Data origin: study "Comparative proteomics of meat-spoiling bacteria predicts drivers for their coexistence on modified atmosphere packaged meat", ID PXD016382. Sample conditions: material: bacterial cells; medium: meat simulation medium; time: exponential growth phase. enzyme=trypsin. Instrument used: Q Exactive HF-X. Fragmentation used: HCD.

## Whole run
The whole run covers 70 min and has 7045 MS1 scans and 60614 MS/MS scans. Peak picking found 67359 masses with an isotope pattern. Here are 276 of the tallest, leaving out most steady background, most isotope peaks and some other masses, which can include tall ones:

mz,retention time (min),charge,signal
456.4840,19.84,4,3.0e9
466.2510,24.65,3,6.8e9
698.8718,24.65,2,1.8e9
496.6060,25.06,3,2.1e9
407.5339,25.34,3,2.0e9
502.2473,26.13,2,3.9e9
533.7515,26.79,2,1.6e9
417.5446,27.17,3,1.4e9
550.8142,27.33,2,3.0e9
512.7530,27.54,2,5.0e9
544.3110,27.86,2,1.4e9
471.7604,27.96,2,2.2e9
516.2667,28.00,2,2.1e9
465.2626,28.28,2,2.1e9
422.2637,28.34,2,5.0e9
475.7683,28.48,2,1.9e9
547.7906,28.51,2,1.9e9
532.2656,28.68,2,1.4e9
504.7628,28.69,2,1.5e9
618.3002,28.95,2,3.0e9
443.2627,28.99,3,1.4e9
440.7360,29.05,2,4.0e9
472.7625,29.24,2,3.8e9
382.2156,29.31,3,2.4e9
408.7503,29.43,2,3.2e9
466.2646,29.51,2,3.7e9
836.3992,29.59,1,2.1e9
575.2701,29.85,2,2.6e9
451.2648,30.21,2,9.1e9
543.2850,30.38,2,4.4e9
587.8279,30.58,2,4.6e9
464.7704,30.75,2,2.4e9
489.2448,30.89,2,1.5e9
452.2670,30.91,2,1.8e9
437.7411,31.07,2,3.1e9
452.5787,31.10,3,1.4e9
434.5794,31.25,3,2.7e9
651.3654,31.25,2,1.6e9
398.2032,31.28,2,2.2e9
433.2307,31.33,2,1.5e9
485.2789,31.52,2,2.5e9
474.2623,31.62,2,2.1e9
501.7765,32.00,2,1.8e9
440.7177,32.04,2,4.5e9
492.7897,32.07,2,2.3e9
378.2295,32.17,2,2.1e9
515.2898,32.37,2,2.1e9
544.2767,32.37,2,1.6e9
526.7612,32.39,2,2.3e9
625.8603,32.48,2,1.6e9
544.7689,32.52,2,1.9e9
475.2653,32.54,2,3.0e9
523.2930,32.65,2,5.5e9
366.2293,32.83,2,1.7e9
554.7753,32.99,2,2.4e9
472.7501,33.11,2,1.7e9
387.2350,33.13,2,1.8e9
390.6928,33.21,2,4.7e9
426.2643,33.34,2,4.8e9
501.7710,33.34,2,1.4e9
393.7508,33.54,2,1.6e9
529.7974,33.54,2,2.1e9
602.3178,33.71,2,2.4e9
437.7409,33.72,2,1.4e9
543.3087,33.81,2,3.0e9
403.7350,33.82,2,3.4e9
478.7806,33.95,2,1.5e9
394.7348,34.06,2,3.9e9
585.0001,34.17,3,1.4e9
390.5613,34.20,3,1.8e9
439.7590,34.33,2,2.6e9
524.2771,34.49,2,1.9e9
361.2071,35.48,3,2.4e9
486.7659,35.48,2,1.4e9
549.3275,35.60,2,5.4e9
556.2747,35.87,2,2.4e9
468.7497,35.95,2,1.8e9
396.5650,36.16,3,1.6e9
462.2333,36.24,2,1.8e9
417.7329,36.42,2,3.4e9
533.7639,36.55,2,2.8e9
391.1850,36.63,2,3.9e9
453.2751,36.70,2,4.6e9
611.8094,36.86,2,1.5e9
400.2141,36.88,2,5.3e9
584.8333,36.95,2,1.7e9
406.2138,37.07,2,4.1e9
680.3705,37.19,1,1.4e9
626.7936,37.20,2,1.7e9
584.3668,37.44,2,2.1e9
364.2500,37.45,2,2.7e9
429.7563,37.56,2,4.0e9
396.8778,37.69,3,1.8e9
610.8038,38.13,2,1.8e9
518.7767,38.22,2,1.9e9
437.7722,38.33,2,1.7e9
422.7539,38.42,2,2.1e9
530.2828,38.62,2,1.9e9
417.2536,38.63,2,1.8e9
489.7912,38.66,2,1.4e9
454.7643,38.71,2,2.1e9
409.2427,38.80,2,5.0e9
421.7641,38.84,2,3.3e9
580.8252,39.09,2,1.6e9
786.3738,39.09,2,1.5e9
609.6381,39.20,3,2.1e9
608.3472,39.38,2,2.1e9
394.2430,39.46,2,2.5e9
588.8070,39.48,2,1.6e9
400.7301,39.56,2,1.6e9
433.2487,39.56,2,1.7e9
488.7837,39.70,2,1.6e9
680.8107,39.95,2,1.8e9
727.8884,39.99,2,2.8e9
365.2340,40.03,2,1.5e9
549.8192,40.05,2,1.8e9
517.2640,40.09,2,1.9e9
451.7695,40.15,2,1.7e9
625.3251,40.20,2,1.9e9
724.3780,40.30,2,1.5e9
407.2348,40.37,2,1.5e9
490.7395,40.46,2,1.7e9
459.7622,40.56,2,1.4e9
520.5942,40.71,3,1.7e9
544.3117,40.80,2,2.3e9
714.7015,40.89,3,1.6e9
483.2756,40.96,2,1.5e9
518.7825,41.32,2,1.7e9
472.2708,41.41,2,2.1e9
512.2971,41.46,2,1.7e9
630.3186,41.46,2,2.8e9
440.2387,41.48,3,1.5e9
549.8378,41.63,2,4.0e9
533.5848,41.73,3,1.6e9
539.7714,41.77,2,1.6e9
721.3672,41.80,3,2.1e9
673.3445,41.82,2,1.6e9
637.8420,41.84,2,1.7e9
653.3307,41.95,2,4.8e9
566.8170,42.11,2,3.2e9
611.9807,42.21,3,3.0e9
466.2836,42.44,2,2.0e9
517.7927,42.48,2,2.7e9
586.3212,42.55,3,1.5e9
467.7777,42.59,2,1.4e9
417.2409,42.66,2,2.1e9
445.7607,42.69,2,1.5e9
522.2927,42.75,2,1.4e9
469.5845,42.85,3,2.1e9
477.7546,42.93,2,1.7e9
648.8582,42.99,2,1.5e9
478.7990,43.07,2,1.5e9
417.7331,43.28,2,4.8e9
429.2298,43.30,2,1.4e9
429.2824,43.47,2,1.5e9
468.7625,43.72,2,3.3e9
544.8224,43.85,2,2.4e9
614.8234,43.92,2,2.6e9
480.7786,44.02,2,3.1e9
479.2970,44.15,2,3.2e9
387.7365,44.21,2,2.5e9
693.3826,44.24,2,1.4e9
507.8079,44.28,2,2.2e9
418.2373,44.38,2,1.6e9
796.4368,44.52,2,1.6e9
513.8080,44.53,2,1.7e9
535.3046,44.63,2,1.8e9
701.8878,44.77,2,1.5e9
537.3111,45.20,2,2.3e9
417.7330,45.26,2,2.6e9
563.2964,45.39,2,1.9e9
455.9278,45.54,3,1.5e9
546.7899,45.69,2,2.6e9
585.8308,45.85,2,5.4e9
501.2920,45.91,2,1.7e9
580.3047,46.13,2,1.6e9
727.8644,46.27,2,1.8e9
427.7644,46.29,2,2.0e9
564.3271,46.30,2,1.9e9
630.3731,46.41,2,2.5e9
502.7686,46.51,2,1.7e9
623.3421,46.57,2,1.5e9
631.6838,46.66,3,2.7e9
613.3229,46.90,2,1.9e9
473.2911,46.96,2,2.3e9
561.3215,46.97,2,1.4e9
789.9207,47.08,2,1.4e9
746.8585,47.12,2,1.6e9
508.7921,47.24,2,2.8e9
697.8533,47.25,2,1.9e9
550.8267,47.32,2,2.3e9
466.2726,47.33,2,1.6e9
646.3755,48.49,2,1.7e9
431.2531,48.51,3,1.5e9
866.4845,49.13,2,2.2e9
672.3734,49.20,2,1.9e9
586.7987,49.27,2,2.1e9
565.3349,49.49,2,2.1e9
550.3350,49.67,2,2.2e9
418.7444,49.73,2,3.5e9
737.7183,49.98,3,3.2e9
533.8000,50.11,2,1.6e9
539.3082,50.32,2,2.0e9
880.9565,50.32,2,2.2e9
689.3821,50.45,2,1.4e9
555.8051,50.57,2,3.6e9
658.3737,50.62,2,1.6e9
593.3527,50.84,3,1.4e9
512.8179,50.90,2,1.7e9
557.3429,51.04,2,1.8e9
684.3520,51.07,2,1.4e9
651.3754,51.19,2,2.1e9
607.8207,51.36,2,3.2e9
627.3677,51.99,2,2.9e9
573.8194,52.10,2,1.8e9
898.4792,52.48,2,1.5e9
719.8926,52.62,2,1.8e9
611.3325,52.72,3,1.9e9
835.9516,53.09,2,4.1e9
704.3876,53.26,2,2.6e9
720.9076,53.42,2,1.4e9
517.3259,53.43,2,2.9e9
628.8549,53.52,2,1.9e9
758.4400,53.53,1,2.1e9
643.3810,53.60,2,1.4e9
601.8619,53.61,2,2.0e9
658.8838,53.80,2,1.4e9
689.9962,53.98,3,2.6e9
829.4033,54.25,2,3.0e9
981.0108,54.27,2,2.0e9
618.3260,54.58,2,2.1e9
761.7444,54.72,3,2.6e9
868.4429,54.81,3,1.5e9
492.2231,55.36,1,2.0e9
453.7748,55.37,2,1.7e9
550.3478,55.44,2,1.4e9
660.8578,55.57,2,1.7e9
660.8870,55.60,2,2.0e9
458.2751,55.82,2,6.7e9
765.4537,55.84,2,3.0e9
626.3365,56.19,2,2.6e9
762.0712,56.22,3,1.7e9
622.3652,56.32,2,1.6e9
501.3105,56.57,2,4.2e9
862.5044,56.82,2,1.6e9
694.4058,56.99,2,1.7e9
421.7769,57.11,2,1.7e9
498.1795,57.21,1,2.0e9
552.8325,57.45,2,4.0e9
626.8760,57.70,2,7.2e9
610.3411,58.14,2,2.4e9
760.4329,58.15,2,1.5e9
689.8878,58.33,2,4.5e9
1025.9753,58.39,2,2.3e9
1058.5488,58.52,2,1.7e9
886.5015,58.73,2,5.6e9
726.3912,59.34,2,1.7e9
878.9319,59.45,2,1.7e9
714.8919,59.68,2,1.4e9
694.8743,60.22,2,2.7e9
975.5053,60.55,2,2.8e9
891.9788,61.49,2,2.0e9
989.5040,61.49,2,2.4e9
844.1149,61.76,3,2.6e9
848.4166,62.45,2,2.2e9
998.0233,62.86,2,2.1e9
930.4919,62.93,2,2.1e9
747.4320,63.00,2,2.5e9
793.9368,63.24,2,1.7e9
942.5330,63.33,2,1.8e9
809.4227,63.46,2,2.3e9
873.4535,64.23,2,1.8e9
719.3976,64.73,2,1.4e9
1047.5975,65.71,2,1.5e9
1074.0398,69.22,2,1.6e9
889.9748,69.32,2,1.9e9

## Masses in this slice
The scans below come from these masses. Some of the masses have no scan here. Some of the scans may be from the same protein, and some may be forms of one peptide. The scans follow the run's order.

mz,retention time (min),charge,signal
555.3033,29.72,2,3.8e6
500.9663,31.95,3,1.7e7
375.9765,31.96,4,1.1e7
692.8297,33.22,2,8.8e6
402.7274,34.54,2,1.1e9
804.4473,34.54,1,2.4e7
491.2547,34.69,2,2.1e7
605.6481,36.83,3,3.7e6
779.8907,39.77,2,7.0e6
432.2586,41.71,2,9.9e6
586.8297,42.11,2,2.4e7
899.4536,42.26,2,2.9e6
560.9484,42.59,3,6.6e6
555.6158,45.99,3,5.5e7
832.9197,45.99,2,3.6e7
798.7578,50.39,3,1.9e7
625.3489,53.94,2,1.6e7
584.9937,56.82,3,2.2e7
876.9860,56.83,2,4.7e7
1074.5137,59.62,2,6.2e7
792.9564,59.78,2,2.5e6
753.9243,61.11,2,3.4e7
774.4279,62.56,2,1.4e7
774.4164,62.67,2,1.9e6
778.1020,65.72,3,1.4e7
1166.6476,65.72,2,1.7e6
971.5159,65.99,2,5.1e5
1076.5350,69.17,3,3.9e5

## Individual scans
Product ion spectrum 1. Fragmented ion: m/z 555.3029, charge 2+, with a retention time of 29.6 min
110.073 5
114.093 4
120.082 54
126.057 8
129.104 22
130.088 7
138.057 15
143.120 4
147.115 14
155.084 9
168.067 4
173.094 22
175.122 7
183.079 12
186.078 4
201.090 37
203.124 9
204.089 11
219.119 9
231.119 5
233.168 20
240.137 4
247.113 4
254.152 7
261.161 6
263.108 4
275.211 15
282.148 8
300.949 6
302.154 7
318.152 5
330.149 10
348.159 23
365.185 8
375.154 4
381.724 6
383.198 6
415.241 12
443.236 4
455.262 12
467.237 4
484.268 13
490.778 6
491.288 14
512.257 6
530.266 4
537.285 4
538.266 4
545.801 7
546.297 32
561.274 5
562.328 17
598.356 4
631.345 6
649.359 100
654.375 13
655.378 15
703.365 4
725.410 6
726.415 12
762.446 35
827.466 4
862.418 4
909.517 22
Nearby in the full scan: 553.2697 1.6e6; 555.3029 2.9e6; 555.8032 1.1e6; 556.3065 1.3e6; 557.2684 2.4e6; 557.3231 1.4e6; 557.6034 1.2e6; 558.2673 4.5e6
Annotation: 147.115 y1, 275.211 y2, 491.288 y4, 562.328 y5, 649.359 y6, 762.446 y7, 381.724 y7++, 909.517 y8, 455.262 y8++, 490.778 y9++, 201.090 b2, 348.159 b3, 129.104 y1-H2O, 130.088 y1-NH3, 631.345 y6-H2O, 183.079 b2-H2O, 330.149 b3-H2O, 443.236 b4-H2O, 530.266 b5-H2O, 173.094 a2, 546.297 p-H2O++, 233.168 internal-FI-CO, 261.161 internal-FI, 375.154 internal-SASE, 120.082 imm(F)
Proposed peptides:
* EAFISASEKK [0.99]

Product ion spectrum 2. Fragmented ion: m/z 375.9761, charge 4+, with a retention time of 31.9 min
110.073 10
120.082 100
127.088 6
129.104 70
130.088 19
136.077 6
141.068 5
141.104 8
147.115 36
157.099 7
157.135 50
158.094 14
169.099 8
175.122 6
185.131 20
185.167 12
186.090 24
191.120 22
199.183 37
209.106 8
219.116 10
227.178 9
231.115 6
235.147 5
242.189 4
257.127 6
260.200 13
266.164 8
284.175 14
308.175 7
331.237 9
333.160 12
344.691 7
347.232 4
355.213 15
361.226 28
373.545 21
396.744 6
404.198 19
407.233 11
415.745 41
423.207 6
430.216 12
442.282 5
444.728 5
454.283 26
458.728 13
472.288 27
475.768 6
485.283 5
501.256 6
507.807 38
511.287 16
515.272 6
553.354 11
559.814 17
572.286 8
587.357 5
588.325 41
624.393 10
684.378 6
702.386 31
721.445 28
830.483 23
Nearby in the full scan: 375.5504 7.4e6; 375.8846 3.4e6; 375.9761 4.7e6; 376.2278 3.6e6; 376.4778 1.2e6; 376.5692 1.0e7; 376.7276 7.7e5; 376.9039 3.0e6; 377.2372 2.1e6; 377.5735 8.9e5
Annotation: 147.115 y1, 260.200 y2, 331.237 y3, 475.768 y8++, 511.287 y9++, 559.814 y10++, 373.545 y10+++, 588.325 y11++, 227.178 b2, 129.104 y1-H2O, 130.088 y1-NH3, 242.189 y2-H2O, 199.183 a2, 110.073 imm(H)
Proposed peptides:
* IIVGPANDRPHAIK [0.99]

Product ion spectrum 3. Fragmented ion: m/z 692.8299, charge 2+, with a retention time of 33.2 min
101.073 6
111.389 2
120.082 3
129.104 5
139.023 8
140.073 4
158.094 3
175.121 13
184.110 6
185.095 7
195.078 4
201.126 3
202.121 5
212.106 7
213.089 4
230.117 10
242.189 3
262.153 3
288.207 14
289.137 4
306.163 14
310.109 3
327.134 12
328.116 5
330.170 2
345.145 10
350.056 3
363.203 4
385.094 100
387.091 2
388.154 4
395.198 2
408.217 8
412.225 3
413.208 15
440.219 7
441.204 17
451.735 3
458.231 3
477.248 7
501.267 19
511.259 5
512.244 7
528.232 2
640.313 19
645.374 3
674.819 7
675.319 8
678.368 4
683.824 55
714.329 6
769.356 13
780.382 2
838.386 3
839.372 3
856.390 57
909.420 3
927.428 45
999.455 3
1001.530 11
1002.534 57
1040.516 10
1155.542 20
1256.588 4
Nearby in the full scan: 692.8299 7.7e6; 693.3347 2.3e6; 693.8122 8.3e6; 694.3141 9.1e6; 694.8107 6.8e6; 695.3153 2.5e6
Annotation: 175.121 y1, 262.153 y2, 363.203 y3, 477.248 y4, 640.313 y5, 769.356 y6, 856.390 y7, 927.428 y8, 1040.516 y9, 1155.542 y10, 1256.588 y11, 230.117 b2, 345.145 b3, 458.231 b4, 158.094 y1-NH3, 838.386 y7-H2O, 839.372 y7-NH3, 909.420 y8-H2O, 212.106 b2-H2O, 213.089 b2-NH3, 327.134 b3-H2O, 328.116 b3-NH3, 440.219 b4-H2O, 441.204 b4-NH3, 511.259 b5-H2O, 512.244 b5-NH3, 101.073 a1, 202.121 a2, 683.824 p-H2O++, 330.170 internal-TDL
Proposed peptides:
* QTDLASEYNTSR [0.99]

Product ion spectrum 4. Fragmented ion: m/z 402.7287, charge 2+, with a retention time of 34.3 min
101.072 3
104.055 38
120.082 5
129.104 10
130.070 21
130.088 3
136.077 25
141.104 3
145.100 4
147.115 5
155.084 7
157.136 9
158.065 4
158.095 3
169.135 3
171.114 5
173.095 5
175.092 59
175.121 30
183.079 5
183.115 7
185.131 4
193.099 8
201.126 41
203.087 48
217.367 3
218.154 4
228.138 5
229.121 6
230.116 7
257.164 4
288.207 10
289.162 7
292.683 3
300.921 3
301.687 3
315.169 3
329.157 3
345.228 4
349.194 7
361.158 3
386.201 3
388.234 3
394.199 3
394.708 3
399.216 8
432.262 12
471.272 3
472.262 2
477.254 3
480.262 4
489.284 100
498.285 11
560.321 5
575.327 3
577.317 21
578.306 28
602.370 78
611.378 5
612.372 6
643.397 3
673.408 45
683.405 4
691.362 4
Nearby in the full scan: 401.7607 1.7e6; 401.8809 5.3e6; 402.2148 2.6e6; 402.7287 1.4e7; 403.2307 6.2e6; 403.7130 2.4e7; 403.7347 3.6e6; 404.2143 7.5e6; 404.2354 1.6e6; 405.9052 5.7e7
Annotation: 175.121 y1, 345.228 y3, 432.262 y4, 489.284 y5, 602.370 y6, 301.687 y6++, 673.408 y7, 203.087 b2, 158.095 y1-NH3, 257.164 y2-NH3, 471.272 y5-H2O, 472.262 y5-NH3, 292.683 y6-H2O++, 175.092 a2, 157.136 internal-AI-CO, 171.114 internal-IG, 185.131 internal-AI, 315.169 internal-GSAV, 104.055 imm(M)
Proposed peptides:
* MAIGSAVR [0.99]

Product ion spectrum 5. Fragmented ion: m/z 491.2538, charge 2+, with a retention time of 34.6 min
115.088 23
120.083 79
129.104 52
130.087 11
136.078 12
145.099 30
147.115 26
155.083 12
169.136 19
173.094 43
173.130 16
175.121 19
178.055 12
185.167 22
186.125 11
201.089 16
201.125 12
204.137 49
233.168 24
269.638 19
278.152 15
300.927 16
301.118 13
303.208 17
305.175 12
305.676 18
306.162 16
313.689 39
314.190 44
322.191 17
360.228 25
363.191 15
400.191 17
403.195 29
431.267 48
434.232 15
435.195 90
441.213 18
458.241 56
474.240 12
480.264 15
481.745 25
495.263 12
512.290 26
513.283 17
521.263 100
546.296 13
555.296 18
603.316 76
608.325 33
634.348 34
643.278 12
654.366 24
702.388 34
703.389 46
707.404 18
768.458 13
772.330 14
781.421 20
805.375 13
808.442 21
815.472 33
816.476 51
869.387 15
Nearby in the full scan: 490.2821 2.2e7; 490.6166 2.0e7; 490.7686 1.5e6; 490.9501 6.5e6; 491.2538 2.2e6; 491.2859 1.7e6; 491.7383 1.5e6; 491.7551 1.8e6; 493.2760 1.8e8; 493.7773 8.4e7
Against scan 1, the neutral mass is about 128.10 Da lighter. Shared peaks include that scan's b2 and y1. Shifted by that mass: that scan's y4 to 363.191 (y3 here), y5 to 434.232 (y4 here), y6 to 521.263 (y5 here), y7 to 634.348 (y6 here), y8 to 781.421 (y7 here).
Annotation: 147.115 y1, 363.191 y3, 434.232 y4, 521.263 y5, 634.348 y6, 781.421 y7, 201.089 b2, 129.104 y1-H2O, 130.087 y1-NH3, 173.094 a2, 120.083 imm(F)
Proposed peptides:
* EAFISASEK [0.99]
Probably mixed in: TKNNPVLVGDAGVGK, charge 3, m/z 490.28; its peaks: 204.137 y2, 303.208 y3, 360.228 y4, 431.267 y5, 458.241 b4, 546.296 y6, 555.296 b5, 603.316 y7, 654.366 b6, 702.388 y8, 815.472 y9

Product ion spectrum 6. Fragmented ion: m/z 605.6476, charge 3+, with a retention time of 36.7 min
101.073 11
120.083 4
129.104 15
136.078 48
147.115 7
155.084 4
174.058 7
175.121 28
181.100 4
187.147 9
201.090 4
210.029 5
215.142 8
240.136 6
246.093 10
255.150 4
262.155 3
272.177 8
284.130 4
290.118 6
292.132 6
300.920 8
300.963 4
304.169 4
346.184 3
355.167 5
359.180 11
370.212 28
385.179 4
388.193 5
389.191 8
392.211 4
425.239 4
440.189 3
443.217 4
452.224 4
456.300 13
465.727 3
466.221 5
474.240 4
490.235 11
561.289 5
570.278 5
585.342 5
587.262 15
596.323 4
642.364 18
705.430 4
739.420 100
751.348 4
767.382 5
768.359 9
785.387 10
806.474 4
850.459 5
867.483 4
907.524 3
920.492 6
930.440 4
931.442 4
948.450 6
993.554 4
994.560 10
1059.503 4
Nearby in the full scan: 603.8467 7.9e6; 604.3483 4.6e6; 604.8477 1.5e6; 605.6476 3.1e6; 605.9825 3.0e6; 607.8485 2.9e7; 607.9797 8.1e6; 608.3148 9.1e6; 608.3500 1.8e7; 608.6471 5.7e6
Annotation: 175.121 y1, 272.177 y2, 456.300 y4, 585.342 y5, 642.364 y6, 739.420 y7, 370.212 y7++, 867.483 y8, 785.387 b7, 948.450 b8, 255.150 y2-NH3, 850.459 y8-NH3, 425.239 y8-H2O++, 240.136 b2-NH3, 767.382 b7-H2O, 768.359 b7-NH3, 930.440 b8-H2O, 465.727 b8-H2O++, 466.221 b8-NH3++, 101.073 a1, 155.084 internal-PG, 201.090 internal-EA, 284.130 internal-PGE, 292.132 internal-YQ, 355.167 internal-PGEA, 136.078 imm(Y), 931.442 b8-H2O iso1
Proposed peptides:
* QKIEDGNYQPGEALPR [0.99]

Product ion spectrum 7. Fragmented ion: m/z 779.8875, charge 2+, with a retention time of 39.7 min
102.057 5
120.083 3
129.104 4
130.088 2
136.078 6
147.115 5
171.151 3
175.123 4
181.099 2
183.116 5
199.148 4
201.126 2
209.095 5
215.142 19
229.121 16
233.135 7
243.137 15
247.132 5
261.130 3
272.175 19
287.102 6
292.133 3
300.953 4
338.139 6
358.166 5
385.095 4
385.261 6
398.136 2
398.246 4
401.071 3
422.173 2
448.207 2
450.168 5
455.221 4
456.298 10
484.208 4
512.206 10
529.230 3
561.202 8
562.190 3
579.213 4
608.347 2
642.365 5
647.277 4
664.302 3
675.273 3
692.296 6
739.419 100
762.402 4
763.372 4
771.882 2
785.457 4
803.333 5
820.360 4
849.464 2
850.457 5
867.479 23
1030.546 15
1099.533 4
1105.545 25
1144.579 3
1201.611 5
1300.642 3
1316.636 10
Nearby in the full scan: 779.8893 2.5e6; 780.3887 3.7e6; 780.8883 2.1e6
Against scan 6, this peptide measures about 256.16 Da lighter. Recurring here: scan 6's y1, y2, y4, y6, y7 and y8. Shifted by that mass: that scan's b7 to 529.230 (b5 here), b8 to 692.296 (b6 here).
Annotation: 175.123 y1, 272.175 y2, 385.261 y3, 456.298 y4, 642.365 y6, 739.419 y7, 867.479 y8, 1030.546 y9, 1144.579 y10, 1201.611 y11, 1316.636 y12, 243.137 b2, 358.166 b3, 529.230 b5, 692.296 b6, 820.360 b7, 849.464 y8-H2O, 850.457 y8-NH3, 512.206 b5-NH3, 675.273 b6-NH3, 803.333 b7-NH3, 215.142 a2, 664.302 a6, 287.102 internal-DGN, 292.133 internal-YQ, 450.168 internal-DGNY, 102.057 imm(E), 136.078 imm(Y)
Proposed peptides:
* IEDGNYQPGEALPR [0.99]

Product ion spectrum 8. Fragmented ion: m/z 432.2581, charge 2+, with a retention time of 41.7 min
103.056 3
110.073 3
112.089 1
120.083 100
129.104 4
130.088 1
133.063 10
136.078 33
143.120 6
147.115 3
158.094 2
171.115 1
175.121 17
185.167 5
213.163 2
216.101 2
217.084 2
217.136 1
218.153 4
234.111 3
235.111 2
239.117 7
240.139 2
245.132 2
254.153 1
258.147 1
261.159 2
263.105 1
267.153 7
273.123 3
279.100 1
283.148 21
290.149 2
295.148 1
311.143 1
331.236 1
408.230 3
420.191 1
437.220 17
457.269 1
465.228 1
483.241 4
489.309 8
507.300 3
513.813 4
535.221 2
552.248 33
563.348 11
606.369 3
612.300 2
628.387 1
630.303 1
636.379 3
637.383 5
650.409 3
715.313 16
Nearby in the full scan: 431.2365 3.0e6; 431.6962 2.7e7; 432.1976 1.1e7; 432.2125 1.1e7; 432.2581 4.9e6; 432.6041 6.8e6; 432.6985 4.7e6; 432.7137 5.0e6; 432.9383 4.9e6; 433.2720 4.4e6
Annotation: 147.115 y1, 261.159 y2, 408.230 y3, 507.300 y4, 254.153 y4++, 606.369 y5, 258.147 b3, 129.104 y1-H2O, 130.088 y1-NH3, 240.139 b3-H2O, 120.083 imm(F)
Proposed peptides:
* GSIVVFNK [0.99]

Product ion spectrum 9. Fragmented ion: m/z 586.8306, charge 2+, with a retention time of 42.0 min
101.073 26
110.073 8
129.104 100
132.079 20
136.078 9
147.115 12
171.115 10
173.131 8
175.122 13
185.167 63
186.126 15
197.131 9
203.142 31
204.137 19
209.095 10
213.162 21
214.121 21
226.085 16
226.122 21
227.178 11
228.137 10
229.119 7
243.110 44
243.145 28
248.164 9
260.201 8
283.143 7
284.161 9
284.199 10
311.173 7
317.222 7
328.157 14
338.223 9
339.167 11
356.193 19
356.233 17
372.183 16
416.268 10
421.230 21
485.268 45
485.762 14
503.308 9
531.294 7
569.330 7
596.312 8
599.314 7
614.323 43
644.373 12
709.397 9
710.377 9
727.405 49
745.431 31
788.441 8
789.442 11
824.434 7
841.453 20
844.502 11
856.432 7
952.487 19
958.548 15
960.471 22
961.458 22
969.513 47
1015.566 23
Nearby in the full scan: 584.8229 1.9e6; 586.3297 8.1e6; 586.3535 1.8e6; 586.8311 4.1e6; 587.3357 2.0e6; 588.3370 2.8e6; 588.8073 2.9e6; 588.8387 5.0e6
Annotation: 203.142 y2, 243.145 b2, 356.233 b3, 614.323 b5, 727.405 b6, 841.453 b7, 421.230 b7++, 969.513 b8, 226.122 b2-NH3, 338.223 b3-H2O, 596.312 b5-H2O, 709.397 b6-H2O, 710.377 b6-NH3, 952.487 b8-NH3, 372.183 internal-IEE, 485.268 internal-IEEI, 101.073 imm(Q)
Proposed peptides:
* NKIEEINQLA with an M+1 precursor [0.99]

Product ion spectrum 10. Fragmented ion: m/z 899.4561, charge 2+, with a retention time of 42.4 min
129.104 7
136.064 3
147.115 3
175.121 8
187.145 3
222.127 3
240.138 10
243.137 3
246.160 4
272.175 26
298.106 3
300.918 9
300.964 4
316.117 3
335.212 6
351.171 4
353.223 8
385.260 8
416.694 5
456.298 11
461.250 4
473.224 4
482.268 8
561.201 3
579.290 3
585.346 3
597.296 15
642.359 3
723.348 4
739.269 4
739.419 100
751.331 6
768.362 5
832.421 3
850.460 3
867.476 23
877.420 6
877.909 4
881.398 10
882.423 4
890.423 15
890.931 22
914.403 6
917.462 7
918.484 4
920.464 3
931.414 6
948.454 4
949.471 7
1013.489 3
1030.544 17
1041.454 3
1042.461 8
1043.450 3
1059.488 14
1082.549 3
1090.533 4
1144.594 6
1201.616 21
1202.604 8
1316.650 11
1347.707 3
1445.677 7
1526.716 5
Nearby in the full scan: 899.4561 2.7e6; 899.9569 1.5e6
Relative to scan 6, the neutral mass is about 17.02 Da lighter. The peaks in common include that scan's y1, y2, y4, y5, y6, y7 and y8. Moved by the same mass: that scan's b7 to 768.362.
Annotation: 175.121 y1, 272.175 y2, 385.260 y3, 456.298 y4, 585.346 y5, 642.359 y6, 739.419 y7, 867.476 y8, 1030.544 y9, 1144.594 y10, 1201.616 y11, 1316.650 y12, 1445.677 y13, 723.348 y13++, 240.138 b2, 353.223 b3, 482.268 b4, 597.296 b5, 768.362 b7, 1059.488 b9, 1526.716 b14, 850.460 y8-NH3, 222.127 b2-H2O, 335.212 b3-H2O, 579.290 b5-H2O, 751.331 b7-NH3, 914.403 b8-NH3, 1042.461 b9-NH3, 890.931 p-NH3++, 243.137 internal-IE
Proposed peptides:
* (pyro)-QKIEDGNYQPGEALPR [0.99]

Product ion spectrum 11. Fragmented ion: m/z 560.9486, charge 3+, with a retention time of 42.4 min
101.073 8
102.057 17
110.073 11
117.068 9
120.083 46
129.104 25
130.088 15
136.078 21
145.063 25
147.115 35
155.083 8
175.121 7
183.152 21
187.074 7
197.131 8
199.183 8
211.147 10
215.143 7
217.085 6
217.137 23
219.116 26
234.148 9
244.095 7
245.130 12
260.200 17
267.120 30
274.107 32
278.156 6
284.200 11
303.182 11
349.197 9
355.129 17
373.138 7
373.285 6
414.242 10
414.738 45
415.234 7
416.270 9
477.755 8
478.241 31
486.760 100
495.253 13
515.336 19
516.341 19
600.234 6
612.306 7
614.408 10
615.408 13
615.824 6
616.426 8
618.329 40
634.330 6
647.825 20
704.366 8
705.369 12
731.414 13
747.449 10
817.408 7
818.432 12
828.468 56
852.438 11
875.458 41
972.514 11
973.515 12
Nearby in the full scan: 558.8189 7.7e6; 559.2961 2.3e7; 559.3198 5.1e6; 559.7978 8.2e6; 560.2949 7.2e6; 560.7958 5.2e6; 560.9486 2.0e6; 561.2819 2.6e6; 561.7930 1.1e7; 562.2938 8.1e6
Annotation: 147.115 y1, 234.148 y2, 478.241 y4, 634.330 y6, 705.369 y7, 852.438 y8, 495.253 y9++, 612.306 y11++, 647.825 y12++, 704.366 y13++, 145.063 b2, 274.107 b3, 129.104 y1-H2O, 130.088 y1-NH3, 414.242 y4-CH4SO, 615.824 y12-CH4SO++, 117.068 a2, 102.057 imm(E), 110.073 imm(H), 120.083 imm(F), 136.078 imm(Y)
Proposed peptides:
* SGEIAAYHFAGVPM(ox)SK [0.99]
Probably mixed in: FPGSENDIIK, charge 2, m/z 560.29; its peaks: 245.130 b2, 260.200 y2, 373.285 y3, 818.432 y7, 875.458 y8, 972.514 y9

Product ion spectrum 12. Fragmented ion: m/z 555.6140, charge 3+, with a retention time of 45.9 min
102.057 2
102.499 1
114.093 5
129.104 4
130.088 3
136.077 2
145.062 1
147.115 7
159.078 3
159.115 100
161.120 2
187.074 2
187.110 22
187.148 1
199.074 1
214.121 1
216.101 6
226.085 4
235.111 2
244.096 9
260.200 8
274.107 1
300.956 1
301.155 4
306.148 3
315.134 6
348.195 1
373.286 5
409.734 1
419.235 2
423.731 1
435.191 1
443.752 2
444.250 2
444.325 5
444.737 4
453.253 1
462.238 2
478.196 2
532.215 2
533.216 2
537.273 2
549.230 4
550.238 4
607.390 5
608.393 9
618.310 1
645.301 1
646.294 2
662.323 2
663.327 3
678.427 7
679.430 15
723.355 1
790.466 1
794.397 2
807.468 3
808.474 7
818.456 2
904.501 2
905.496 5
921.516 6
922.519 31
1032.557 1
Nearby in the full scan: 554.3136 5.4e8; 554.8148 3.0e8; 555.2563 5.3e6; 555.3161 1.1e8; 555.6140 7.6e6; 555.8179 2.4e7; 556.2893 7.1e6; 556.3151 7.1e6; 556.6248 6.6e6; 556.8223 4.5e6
Compared with scan 11, this peptide measures about 16.00 Da lighter. Shared peaks include scan 11's b2, b3 and y1. Moved by the same mass: scan 11's y4 to 462.238.
Annotation: 147.115 y1, 462.238 y4, 145.062 b2, 274.107 b3, 129.104 y1-H2O, 130.088 y1-NH3, 301.155 y6-NH3++, 102.057 imm(E), 136.077 imm(Y)
Proposed peptides:
* SGEIAAYHFAGVPMSK [0.90]

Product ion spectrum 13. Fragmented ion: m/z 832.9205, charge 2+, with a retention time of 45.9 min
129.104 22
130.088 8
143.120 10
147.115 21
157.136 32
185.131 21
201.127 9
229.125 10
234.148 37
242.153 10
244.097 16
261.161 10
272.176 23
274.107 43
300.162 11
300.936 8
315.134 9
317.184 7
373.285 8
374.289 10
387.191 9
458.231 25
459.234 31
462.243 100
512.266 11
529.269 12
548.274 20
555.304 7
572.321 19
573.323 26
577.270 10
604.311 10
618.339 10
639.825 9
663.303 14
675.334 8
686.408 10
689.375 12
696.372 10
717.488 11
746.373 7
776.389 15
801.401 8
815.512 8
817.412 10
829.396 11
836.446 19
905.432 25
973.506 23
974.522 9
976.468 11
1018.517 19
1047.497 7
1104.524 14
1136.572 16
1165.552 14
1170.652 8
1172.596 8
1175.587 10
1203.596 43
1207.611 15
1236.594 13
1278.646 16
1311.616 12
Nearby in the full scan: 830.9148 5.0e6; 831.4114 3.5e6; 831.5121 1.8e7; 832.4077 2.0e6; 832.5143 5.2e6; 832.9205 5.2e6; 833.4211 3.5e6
The same neutral mass as scan 12, at another charge and at about the same time. Recurring here: that scan's b3, y1 and y4.
Annotation: 147.115 y1, 234.148 y2, 462.243 y4, 618.339 y6, 689.375 y7, 836.446 y8, 973.506 y9, 1136.572 y10, 1207.611 y11, 604.311 y11++, 1278.646 y12, 639.825 y12++, 696.372 y13++, 274.107 b3, 387.191 b4, 458.231 b5, 529.269 b6, 829.396 b8, 976.468 b9, 1047.497 b10, 1104.524 b11, 1203.596 b12, 129.104 y1-H2O, 130.088 y1-NH3, 801.401 a8
Proposed peptides:
* SGEIAAYHFAGVPMSK [0.99]
Probably mixed in: AIDQAM(ox)IELDGTENK, charge 2, m/z 832.41; its peaks: 185.131 b2, 261.161 y2, 300.162 b3, 548.274 y5, 663.303 y6, 776.389 y7, 905.432 y8, 1018.517 y9, 1165.552 y10, 1236.594 y11

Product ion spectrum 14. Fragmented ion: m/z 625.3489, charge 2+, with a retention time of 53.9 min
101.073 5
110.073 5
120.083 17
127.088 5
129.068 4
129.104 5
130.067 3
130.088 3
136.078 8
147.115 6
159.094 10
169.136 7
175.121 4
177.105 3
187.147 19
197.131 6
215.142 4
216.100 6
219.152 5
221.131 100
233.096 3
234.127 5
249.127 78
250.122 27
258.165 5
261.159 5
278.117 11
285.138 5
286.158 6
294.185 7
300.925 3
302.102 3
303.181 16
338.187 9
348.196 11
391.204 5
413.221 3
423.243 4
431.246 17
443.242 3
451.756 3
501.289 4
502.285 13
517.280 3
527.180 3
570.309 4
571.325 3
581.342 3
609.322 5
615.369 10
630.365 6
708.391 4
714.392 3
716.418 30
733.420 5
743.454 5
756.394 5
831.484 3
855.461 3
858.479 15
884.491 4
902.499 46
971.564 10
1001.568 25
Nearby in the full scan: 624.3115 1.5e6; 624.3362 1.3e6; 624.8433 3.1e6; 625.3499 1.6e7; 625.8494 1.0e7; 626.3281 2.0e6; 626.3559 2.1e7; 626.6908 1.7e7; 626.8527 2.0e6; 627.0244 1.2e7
Annotation: 147.115 y1, 294.185 y2, 431.246 y3, 502.285 y4, 615.369 y5, 716.418 y6, 902.499 y7, 451.756 y7++, 1001.568 y8, 501.289 y8++, 249.127 b2, 348.196 b3, 129.104 y1-H2O, 130.088 y1-NH3, 884.491 y7-H2O, 443.242 y7-NH3++, 221.131 a2, 187.147 internal-TL-CO, 197.131 internal-TL-H2O, 215.142 internal-TL, 258.165 internal-VW-CO, 285.138 internal-HF, 286.158 internal-VW, 423.243 internal-TLAH, 110.073 imm(H), 120.083 imm(F), 159.094 imm(W)
Proposed peptides:
* TFVWTLAHFK [0.99]

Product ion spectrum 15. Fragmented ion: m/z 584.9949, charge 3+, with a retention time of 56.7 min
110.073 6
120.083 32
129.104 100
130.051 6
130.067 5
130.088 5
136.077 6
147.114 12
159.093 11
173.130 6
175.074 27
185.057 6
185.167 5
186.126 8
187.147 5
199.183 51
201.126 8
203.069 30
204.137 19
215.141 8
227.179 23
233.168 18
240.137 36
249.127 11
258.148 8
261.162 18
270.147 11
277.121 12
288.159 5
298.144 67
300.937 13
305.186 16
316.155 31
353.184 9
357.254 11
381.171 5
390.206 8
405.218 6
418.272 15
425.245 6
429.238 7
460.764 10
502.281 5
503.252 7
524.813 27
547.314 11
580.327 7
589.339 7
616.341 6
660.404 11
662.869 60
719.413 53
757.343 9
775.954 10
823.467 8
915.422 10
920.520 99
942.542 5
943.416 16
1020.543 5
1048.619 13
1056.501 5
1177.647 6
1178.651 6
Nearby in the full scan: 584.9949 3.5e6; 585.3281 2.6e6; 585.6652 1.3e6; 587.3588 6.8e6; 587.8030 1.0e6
Annotation: 147.114 y1, 204.137 y2, 305.186 y3, 418.272 y4, 547.314 y5, 660.404 y6, 823.467 y7, 920.520 y8, 460.764 y8++, 1048.619 y9, 524.813 y9++, 589.339 y10++, 662.869 y11++, 719.413 y12++, 775.954 y13++, 203.069 b2, 316.155 b3, 429.238 b4, 129.104 y1-H2O, 130.088 y1-NH3, 186.126 y2-H2O, 201.126 y4-NH3++, 580.327 y10-H2O++, 185.057 b2-H2O, 298.144 b3-H2O, 175.074 a2, 288.159 a3, 187.147 internal-LT-CO, 199.183 internal-LL-CO, 215.141 internal-LT, 227.179 internal-LL, 233.168 internal-LF-CO, 240.137 internal-EK-H2O, 249.127 internal-FE-CO, 258.148 internal-EK, 261.162 internal-LF, 277.121 internal-FE, 390.206 internal-LFE, 405.218 internal-FEK, 616.341 internal-PYLEL, 120.083 imm(F), 136.077 imm(Y)
Proposed peptides:
* DSLLFEKPYLELTGK [0.99]

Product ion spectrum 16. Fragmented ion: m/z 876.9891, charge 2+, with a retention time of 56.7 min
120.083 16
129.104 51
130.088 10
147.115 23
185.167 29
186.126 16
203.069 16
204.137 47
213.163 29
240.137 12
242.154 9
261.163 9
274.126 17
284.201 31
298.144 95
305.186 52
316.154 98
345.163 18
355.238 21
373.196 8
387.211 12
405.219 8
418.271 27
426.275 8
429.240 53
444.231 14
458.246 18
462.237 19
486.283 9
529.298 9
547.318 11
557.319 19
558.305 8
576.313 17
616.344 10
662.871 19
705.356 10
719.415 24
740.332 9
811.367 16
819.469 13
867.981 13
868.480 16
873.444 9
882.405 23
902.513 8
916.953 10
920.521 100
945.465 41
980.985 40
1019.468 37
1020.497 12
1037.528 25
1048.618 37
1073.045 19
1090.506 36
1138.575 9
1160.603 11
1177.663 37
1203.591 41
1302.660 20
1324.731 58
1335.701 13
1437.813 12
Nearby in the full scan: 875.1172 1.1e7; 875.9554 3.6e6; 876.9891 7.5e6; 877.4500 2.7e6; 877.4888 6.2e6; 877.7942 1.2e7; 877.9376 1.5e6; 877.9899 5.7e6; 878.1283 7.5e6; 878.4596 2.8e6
Same neutral mass as scan 15, in a different charge state and at about the same time. Shared peaks include that scan's y2, y3, y4, y5, y8, y9, y11++ and y12++.
Annotation: 147.115 y1, 204.137 y2, 305.186 y3, 418.271 y4, 547.318 y5, 920.521 y8, 1048.618 y9, 1177.663 y10, 1324.731 y11, 662.871 y11++, 1437.813 y12, 719.415 y12++, 819.469 y14++, 203.069 b2, 316.154 b3, 429.240 b4, 576.313 b5, 705.356 b6, 1335.701 b11, 129.104 y1-H2O, 130.088 y1-NH3, 186.126 y2-H2O, 902.513 y8-H2O, 298.144 b3-H2O, 558.305 b5-H2O, 867.981 p-H2O++, 868.480 p-NH3++, 261.163 internal-LF, 387.211 internal-FEK-H2O, 405.219 internal-FEK, 616.344 internal-PYLEL, 120.083 imm(F)
Proposed peptides:
* DSLLFEKPYLELTGK [0.99]
Probably mixed in: IVAAMALAGSENSLVLAHAAYDETGR, charge 3, m/z 877.46; its peaks: 213.163 b2, 284.201 b3, 355.238 b4, 462.237 y4, 486.283 b5, 557.319 b6, 740.332 y6, 811.367 y7, 882.405 y8, 1019.468 y9, 1090.506 y10, 1203.591 y11, 1302.660 y12

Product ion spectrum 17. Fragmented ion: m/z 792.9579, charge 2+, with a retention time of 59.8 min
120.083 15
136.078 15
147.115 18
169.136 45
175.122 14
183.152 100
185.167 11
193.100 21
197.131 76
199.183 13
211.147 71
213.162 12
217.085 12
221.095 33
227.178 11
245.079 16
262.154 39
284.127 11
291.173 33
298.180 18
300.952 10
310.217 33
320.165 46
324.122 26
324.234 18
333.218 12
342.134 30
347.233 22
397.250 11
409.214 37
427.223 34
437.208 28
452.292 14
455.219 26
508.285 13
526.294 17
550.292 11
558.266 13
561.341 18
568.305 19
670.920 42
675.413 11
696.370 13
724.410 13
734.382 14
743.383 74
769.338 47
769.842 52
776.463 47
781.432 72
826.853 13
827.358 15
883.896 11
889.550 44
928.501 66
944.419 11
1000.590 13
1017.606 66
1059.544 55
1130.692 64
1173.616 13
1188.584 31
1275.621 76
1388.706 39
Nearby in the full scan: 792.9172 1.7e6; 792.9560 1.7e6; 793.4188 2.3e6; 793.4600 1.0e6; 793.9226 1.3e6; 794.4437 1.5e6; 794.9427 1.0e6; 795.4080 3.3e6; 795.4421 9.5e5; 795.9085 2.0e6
Annotation: 147.115 y1, 347.233 y3, 675.413 y6, 776.463 y7, 889.550 y8, 1017.606 y9, 1130.692 y10, 670.920 y12++, 245.079 b2, 342.134 b3, 455.219 b4, 568.305 b5, 696.370 b6, 324.122 b3-H2O, 437.208 b4-H2O, 550.292 b5-H2O, 217.085 a2, 427.223 a4, 324.234 internal-PIL, 452.292 internal-PILQ
Proposed peptides:
* EDPILQITQTVSLK [0.99]
Probably mixed in: VPLSEMFGYATTLR, charge 2, m/z 792.92; its peaks: 175.122 y1, 197.131 b2, 310.217 b3, 397.250 b4, 526.294 b5, 561.341 y5, 724.410 y6, 781.432 y7, 928.501 y8, 1059.544 y9, 1188.584 y10, 1275.621 y11, 1388.706 y12

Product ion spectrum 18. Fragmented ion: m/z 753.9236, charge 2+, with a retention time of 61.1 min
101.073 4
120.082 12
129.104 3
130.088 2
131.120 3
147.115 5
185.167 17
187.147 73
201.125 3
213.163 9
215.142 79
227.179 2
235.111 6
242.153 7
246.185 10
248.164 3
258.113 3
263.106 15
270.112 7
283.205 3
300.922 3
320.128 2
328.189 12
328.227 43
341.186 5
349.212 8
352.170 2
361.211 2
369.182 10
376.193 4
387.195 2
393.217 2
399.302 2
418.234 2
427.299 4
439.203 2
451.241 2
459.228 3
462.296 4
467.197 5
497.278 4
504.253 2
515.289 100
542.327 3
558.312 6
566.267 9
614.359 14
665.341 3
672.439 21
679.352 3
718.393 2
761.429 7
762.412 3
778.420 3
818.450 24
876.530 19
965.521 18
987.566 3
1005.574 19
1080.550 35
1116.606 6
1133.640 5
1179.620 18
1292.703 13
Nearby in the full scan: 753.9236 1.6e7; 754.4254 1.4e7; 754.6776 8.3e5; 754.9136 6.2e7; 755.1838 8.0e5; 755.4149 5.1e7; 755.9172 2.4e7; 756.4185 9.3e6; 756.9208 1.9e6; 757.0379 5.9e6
Annotation: 147.115 y1, 246.185 y2, 361.211 y3, 418.234 y4, 515.289 y5, 614.359 y6, 761.429 y7, 818.450 y8, 965.521 y9, 1080.550 y10, 1179.620 y11, 1292.703 y12, 215.142 b2, 328.227 b3, 427.299 b4, 542.327 b5, 129.104 y1-H2O, 130.088 y1-NH3, 497.278 y5-H2O, 187.147 a2, 399.302 a4, 185.167 internal-LV-CO, 213.163 internal-LV, 227.179 internal-IL, 270.112 internal-PGD, 320.128 internal-DFG, 328.189 internal-LVD, 352.170 internal-FGF, 369.182 internal-VPGD, 451.241 internal-FGFV, 467.197 internal-DFGF, 120.082 imm(F)
Proposed peptides:
* TILVDFGFVPGDVK [0.99]
Probably mixed in: FDLQEGFPLLTTK, charge 2, m/z 754.91; its peaks: 248.164 y2, 263.106 b2, 349.212 y3, 376.193 b3, 462.296 y4, 504.253 b4, 672.439 y6, 876.530 y8, 1005.574 y9, 1133.640 y10

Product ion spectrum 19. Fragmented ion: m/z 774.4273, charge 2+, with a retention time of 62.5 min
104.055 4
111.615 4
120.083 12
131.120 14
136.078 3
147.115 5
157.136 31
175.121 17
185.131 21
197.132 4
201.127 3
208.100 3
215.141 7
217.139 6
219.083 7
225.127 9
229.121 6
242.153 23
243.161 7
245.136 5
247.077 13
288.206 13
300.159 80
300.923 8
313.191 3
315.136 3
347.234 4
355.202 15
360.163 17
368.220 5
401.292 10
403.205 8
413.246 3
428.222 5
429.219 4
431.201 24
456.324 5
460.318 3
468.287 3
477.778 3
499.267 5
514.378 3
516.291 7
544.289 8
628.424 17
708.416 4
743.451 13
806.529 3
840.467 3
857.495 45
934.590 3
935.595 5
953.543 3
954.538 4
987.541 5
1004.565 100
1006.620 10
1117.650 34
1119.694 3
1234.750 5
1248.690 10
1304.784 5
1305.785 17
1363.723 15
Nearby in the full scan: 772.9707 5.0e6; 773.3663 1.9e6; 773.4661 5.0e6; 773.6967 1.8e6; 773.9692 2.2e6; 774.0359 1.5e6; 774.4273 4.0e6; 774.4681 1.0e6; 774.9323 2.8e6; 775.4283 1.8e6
Annotation: 175.121 y1, 288.206 y2, 401.292 y3, 514.378 y4, 628.424 y5, 743.451 y6, 857.495 y7, 1004.565 y8, 1117.650 y9, 1248.690 y10, 1363.723 y11, 185.131 b2, 300.159 b3, 431.201 b4, 544.289 b5, 840.467 y7-NH3, 987.541 y8-NH3, 157.136 a2, 403.205 a4, 516.291 a5, 201.127 internal-LD-CO, 217.139 internal-ML-CO, 219.083 internal-DM-CO, 229.121 internal-LD, 245.136 internal-ML, 247.077 internal-DM, 360.163 internal-LDM, 104.055 imm(M), 120.083 imm(F)
Proposed peptides:
* ALDMLFNDNLIIR [0.99]

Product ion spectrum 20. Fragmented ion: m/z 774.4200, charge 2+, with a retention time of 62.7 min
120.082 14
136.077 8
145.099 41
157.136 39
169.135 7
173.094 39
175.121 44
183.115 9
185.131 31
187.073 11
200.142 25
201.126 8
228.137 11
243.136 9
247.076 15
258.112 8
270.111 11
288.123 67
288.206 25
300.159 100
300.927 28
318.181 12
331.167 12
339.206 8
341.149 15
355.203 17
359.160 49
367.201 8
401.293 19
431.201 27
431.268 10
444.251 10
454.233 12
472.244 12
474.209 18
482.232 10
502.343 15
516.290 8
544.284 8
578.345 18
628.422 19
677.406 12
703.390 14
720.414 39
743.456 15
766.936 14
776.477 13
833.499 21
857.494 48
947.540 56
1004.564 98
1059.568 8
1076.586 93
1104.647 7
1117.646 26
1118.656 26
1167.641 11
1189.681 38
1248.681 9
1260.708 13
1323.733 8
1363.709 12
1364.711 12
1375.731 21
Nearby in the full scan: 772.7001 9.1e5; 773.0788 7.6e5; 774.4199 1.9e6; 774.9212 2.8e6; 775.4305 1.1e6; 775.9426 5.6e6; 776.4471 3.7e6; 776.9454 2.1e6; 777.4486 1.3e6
The same precursor as scan 19 and at about the same time. Shared peaks include scan 19's y3, y5, y6, y7, y8, y9, y10 and y11.
Annotation: 175.121 y1, 288.206 y2, 401.293 y3, 628.422 y5, 743.456 y6, 857.494 y7, 1004.564 y8, 1117.646 y9, 1248.681 y10, 1363.709 y11, 185.131 b2, 300.159 b3, 431.201 b4, 544.284 b5, 157.136 a2, 516.290 a5, 120.082 imm(F), 1118.656 y9 iso1, 1364.711 y11 iso1
Proposed peptides:
* ALDMLFNDNLIIR [0.90]

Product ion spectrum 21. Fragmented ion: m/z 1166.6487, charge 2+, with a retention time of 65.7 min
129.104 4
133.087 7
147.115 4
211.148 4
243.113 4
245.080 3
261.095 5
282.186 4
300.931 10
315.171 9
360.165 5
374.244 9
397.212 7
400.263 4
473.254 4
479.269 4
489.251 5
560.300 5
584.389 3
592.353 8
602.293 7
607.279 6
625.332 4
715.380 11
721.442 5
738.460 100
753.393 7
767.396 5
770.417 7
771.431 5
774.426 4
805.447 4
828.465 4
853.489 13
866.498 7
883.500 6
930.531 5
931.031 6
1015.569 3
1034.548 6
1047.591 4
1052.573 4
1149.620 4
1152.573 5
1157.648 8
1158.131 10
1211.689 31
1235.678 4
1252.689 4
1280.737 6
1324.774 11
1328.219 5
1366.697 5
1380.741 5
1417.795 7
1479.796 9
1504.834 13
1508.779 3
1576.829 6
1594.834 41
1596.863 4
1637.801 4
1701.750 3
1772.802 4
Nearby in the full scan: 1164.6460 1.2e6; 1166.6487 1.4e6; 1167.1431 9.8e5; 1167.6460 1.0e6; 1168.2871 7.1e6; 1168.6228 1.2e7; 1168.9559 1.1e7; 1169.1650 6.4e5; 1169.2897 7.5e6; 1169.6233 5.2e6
Annotation: 147.115 y1, 374.244 y3, 584.389 y5, 738.460 y7, 853.489 y8, 1280.737 y12, 1417.795 y13, 1504.834 y14, 930.531 y17++, 261.095 b2, 360.165 b3, 473.254 b4, 602.293 b5, 715.380 b6, 828.465 b7, 1252.689 b11, 1380.741 b12, 1479.796 b13, 1594.834 b14, 129.104 y1-H2O, 721.442 y7-NH3, 1034.548 b9-H2O, 1576.829 b14-H2O, 1157.648 p-H2O++, 1158.131 p-NH3++, 211.148 internal-PI, 315.171 internal-SQV, 479.269 internal-PGPIN, 592.353 internal-PGPINI, 931.031 y17++ iso1
Proposed peptides:
* EMVLELISHLSQVDPGPINIK [0.98]

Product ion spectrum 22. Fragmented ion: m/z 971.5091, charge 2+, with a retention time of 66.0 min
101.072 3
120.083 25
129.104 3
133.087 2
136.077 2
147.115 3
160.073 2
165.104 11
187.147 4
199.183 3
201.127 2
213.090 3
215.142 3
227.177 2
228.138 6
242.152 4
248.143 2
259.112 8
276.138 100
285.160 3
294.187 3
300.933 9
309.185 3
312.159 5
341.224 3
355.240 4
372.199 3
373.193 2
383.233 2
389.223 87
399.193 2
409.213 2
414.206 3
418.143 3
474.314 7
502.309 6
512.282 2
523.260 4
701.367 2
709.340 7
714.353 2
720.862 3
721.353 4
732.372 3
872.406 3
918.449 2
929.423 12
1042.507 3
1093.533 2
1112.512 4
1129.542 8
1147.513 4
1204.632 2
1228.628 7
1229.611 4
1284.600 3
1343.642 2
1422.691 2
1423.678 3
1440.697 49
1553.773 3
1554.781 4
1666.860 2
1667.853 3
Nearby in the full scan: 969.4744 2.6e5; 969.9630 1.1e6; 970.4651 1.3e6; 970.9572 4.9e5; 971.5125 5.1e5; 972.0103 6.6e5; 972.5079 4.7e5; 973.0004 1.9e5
Annotation: 147.115 y1, 294.187 y2, 409.213 y3, 523.260 y4, 709.340 y5, 872.406 y6, 929.423 y7, 1042.507 y8, 1129.542 y9, 1228.628 y10, 1343.642 y11, 1440.697 y12, 1553.773 y13, 1666.860 y14, 276.138 b2, 389.223 b3, 502.309 b4, 129.104 y1-H2O, 1112.512 y9-NH3, 1422.691 y12-H2O, 1423.678 y12-NH3, 259.112 b2-NH3, 372.199 b3-NH3, 248.143 a2, 474.314 a4, 199.183 internal-LL-CO, 201.127 internal-SI, 213.090 internal-PD, 227.177 internal-LL, 242.152 internal-QL, 312.159 internal-PDV, 355.240 internal-QLL, 399.193 internal-PDVS, 101.072 imm(Q), 120.083 imm(F), 136.077 imm(Y), 1554.781 y13 iso1, 1667.853 y14 iso1
Proposed peptides:
* FQLLPDVSIGYWNDFK [0.99]

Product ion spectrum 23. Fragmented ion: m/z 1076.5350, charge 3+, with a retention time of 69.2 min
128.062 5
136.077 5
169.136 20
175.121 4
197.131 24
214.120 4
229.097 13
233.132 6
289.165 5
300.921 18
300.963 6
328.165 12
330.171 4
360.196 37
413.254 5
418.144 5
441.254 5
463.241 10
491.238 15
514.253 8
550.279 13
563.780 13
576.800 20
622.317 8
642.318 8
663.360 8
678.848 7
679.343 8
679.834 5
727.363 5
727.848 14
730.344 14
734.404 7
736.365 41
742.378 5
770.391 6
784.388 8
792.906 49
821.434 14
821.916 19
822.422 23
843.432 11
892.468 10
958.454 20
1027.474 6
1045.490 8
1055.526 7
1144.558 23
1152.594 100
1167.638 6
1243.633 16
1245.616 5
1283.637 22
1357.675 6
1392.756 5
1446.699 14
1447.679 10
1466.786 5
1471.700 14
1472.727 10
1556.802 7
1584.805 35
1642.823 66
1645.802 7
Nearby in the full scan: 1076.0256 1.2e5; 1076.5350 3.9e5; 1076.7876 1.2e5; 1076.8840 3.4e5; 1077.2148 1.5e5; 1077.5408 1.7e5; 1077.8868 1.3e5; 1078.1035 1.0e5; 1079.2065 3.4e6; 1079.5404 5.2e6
Annotation: 175.121 y1, 289.165 y2, 550.279 y4, 663.360 y5, 734.404 y6, 821.434 y7, 892.468 y8, 1055.526 y9, 1152.594 y10, 576.800 y10++, 1283.637 y11, 642.318 y11++, 1446.699 y12, 1642.823 y14, 821.916 y14++, 730.344 b6, 843.432 b7, 958.454 b8, 1045.490 b9, 1144.558 b10, 1243.633 b11, 622.317 b11++, 1357.675 b12, 679.343 b12++, 1471.700 b13, 736.365 b13++, 1584.805 b14, 792.906 b14++, 1027.474 b9-H2O, 563.780 b10-H2O++, 727.363 b13-H2O++, 727.848 b13-NH3++, 784.388 b14-NH3++, 1556.802 a14, 169.136 internal-PV-CO, 197.131 internal-PV, 214.120 internal-VN, 229.097 internal-NN, 328.165 internal-VNN, 330.171 internal-SEI, 360.196 internal-PVY, 491.238 internal-PVYM, 136.077 imm(Y), 822.422 y14++ iso1
Proposed peptides:
* DRESEILDSVVNNIPVYMPYASALFNNR with an M+1 precursor [0.90]

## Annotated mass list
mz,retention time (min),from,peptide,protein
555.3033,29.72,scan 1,EAFISASEKK,PTS sugar transporter subunit IIB (A0A9Q3SWD8)
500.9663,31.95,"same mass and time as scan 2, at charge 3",IIVGPANDRPHAIK,PTS sugar transporter subunit IIB (A0A9Q3SWD8)
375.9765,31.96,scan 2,IIVGPANDRPHAIK,PTS sugar transporter subunit IIB (A0A9Q3SWD8)
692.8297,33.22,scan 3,QTDLASEYNTSR,GntR family transcriptional regulator (A0A9Q3SY10)
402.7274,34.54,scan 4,MAIGSAVR,GntR family transcriptional regulator (A0A9Q3SY10)
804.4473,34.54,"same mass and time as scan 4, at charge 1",MAIGSAVR,GntR family transcriptional regulator (A0A9Q3SY10)
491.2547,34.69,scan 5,EAFISASEK,PTS sugar transporter subunit IIB (A0A9Q3SWD8)
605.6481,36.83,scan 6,QKIEDGNYQPGEALPR,GntR family transcriptional regulator (A0A9Q3SY10)
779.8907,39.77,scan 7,IEDGNYQPGEALPR,GntR family transcriptional regulator (A0A9Q3SY10)
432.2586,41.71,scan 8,GSIVVFNK,GntR family transcriptional regulator (A0A9Q3SY10)
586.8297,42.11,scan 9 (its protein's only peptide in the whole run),NKIEEINQLA with an M+1 precursor,Transporter (A0ABP2B8U9) (rests on one peptide)
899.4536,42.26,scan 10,(pyro)-QKIEDGNYQPGEALPR,GntR family transcriptional regulator (A0A9Q3SY10)
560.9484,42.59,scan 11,SGEIAAYHFAGVPM(ox)SK,Oleate hydratase (A0ABM9V284)
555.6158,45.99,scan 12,SGEIAAYHFAGVPMSK,Oleate hydratase (A0ABM9V284)
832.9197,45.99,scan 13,SGEIAAYHFAGVPMSK,Oleate hydratase (A0ABM9V284)
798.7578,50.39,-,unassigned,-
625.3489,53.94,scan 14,TFVWTLAHFK,PTS sugar transporter subunit IIB (A0A9Q3SWD8)
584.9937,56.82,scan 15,DSLLFEKPYLELTGK,Oleate hydratase (A0ABM9V284)
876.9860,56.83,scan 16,DSLLFEKPYLELTGK,Oleate hydratase (A0ABM9V284)
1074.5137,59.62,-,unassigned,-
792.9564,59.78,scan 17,EDPILQITQTVSLK,GntR family transcriptional regulator (A0A9Q3SY10)
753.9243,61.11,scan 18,TILVDFGFVPGDVK,PTS sugar transporter subunit IIB (A0A9Q3SWD8)
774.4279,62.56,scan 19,ALDMLFNDNLIIR,GntR family transcriptional regulator (A0A9Q3SY10)
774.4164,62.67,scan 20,ALDMLFNDNLIIR,GntR family transcriptional regulator (A0A9Q3SY10)
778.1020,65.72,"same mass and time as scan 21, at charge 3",EMVLELISHLSQVDPGPINIK,Oleate hydratase (A0ABM9V284)
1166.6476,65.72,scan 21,EMVLELISHLSQVDPGPINIK,Oleate hydratase (A0ABM9V284)
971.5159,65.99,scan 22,FQLLPDVSIGYWNDFK,PTS sugar transporter subunit IIB (A0A9Q3SWD8)
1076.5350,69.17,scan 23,DRESEILDSVVNNIPVYMPYASALFNNR with an M+1 precursor,Oleate hydratase (A0ABM9V284)

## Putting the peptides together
- Scans 1, 2, 5, 14, 18 and 22: 6 peptides of PTS sugar transporter subunit IIB (C122C_0631, A0A9Q3SWD8). These scans cover residues 45-64, 89-102, 104-117 and 144-159 of its 164 residues.
- Scans 3, 4, 6, 7, 8, 10, 17, 19 and 20: 7 peptides of GntR family transcriptional regulator (C122C_1045, A0A9Q3SY10). These scans cover residues 13-40, 46-58, 170-177, 197-210 and 227-234 of its 238 residues.
- Scans 11, 12, 13, 15, 16, 21 and 23: 4 peptides of Oleate hydratase (C122C_0395, A0ABM9V284). These scans cover residues 424-487 and 526-541 of its 564 residues.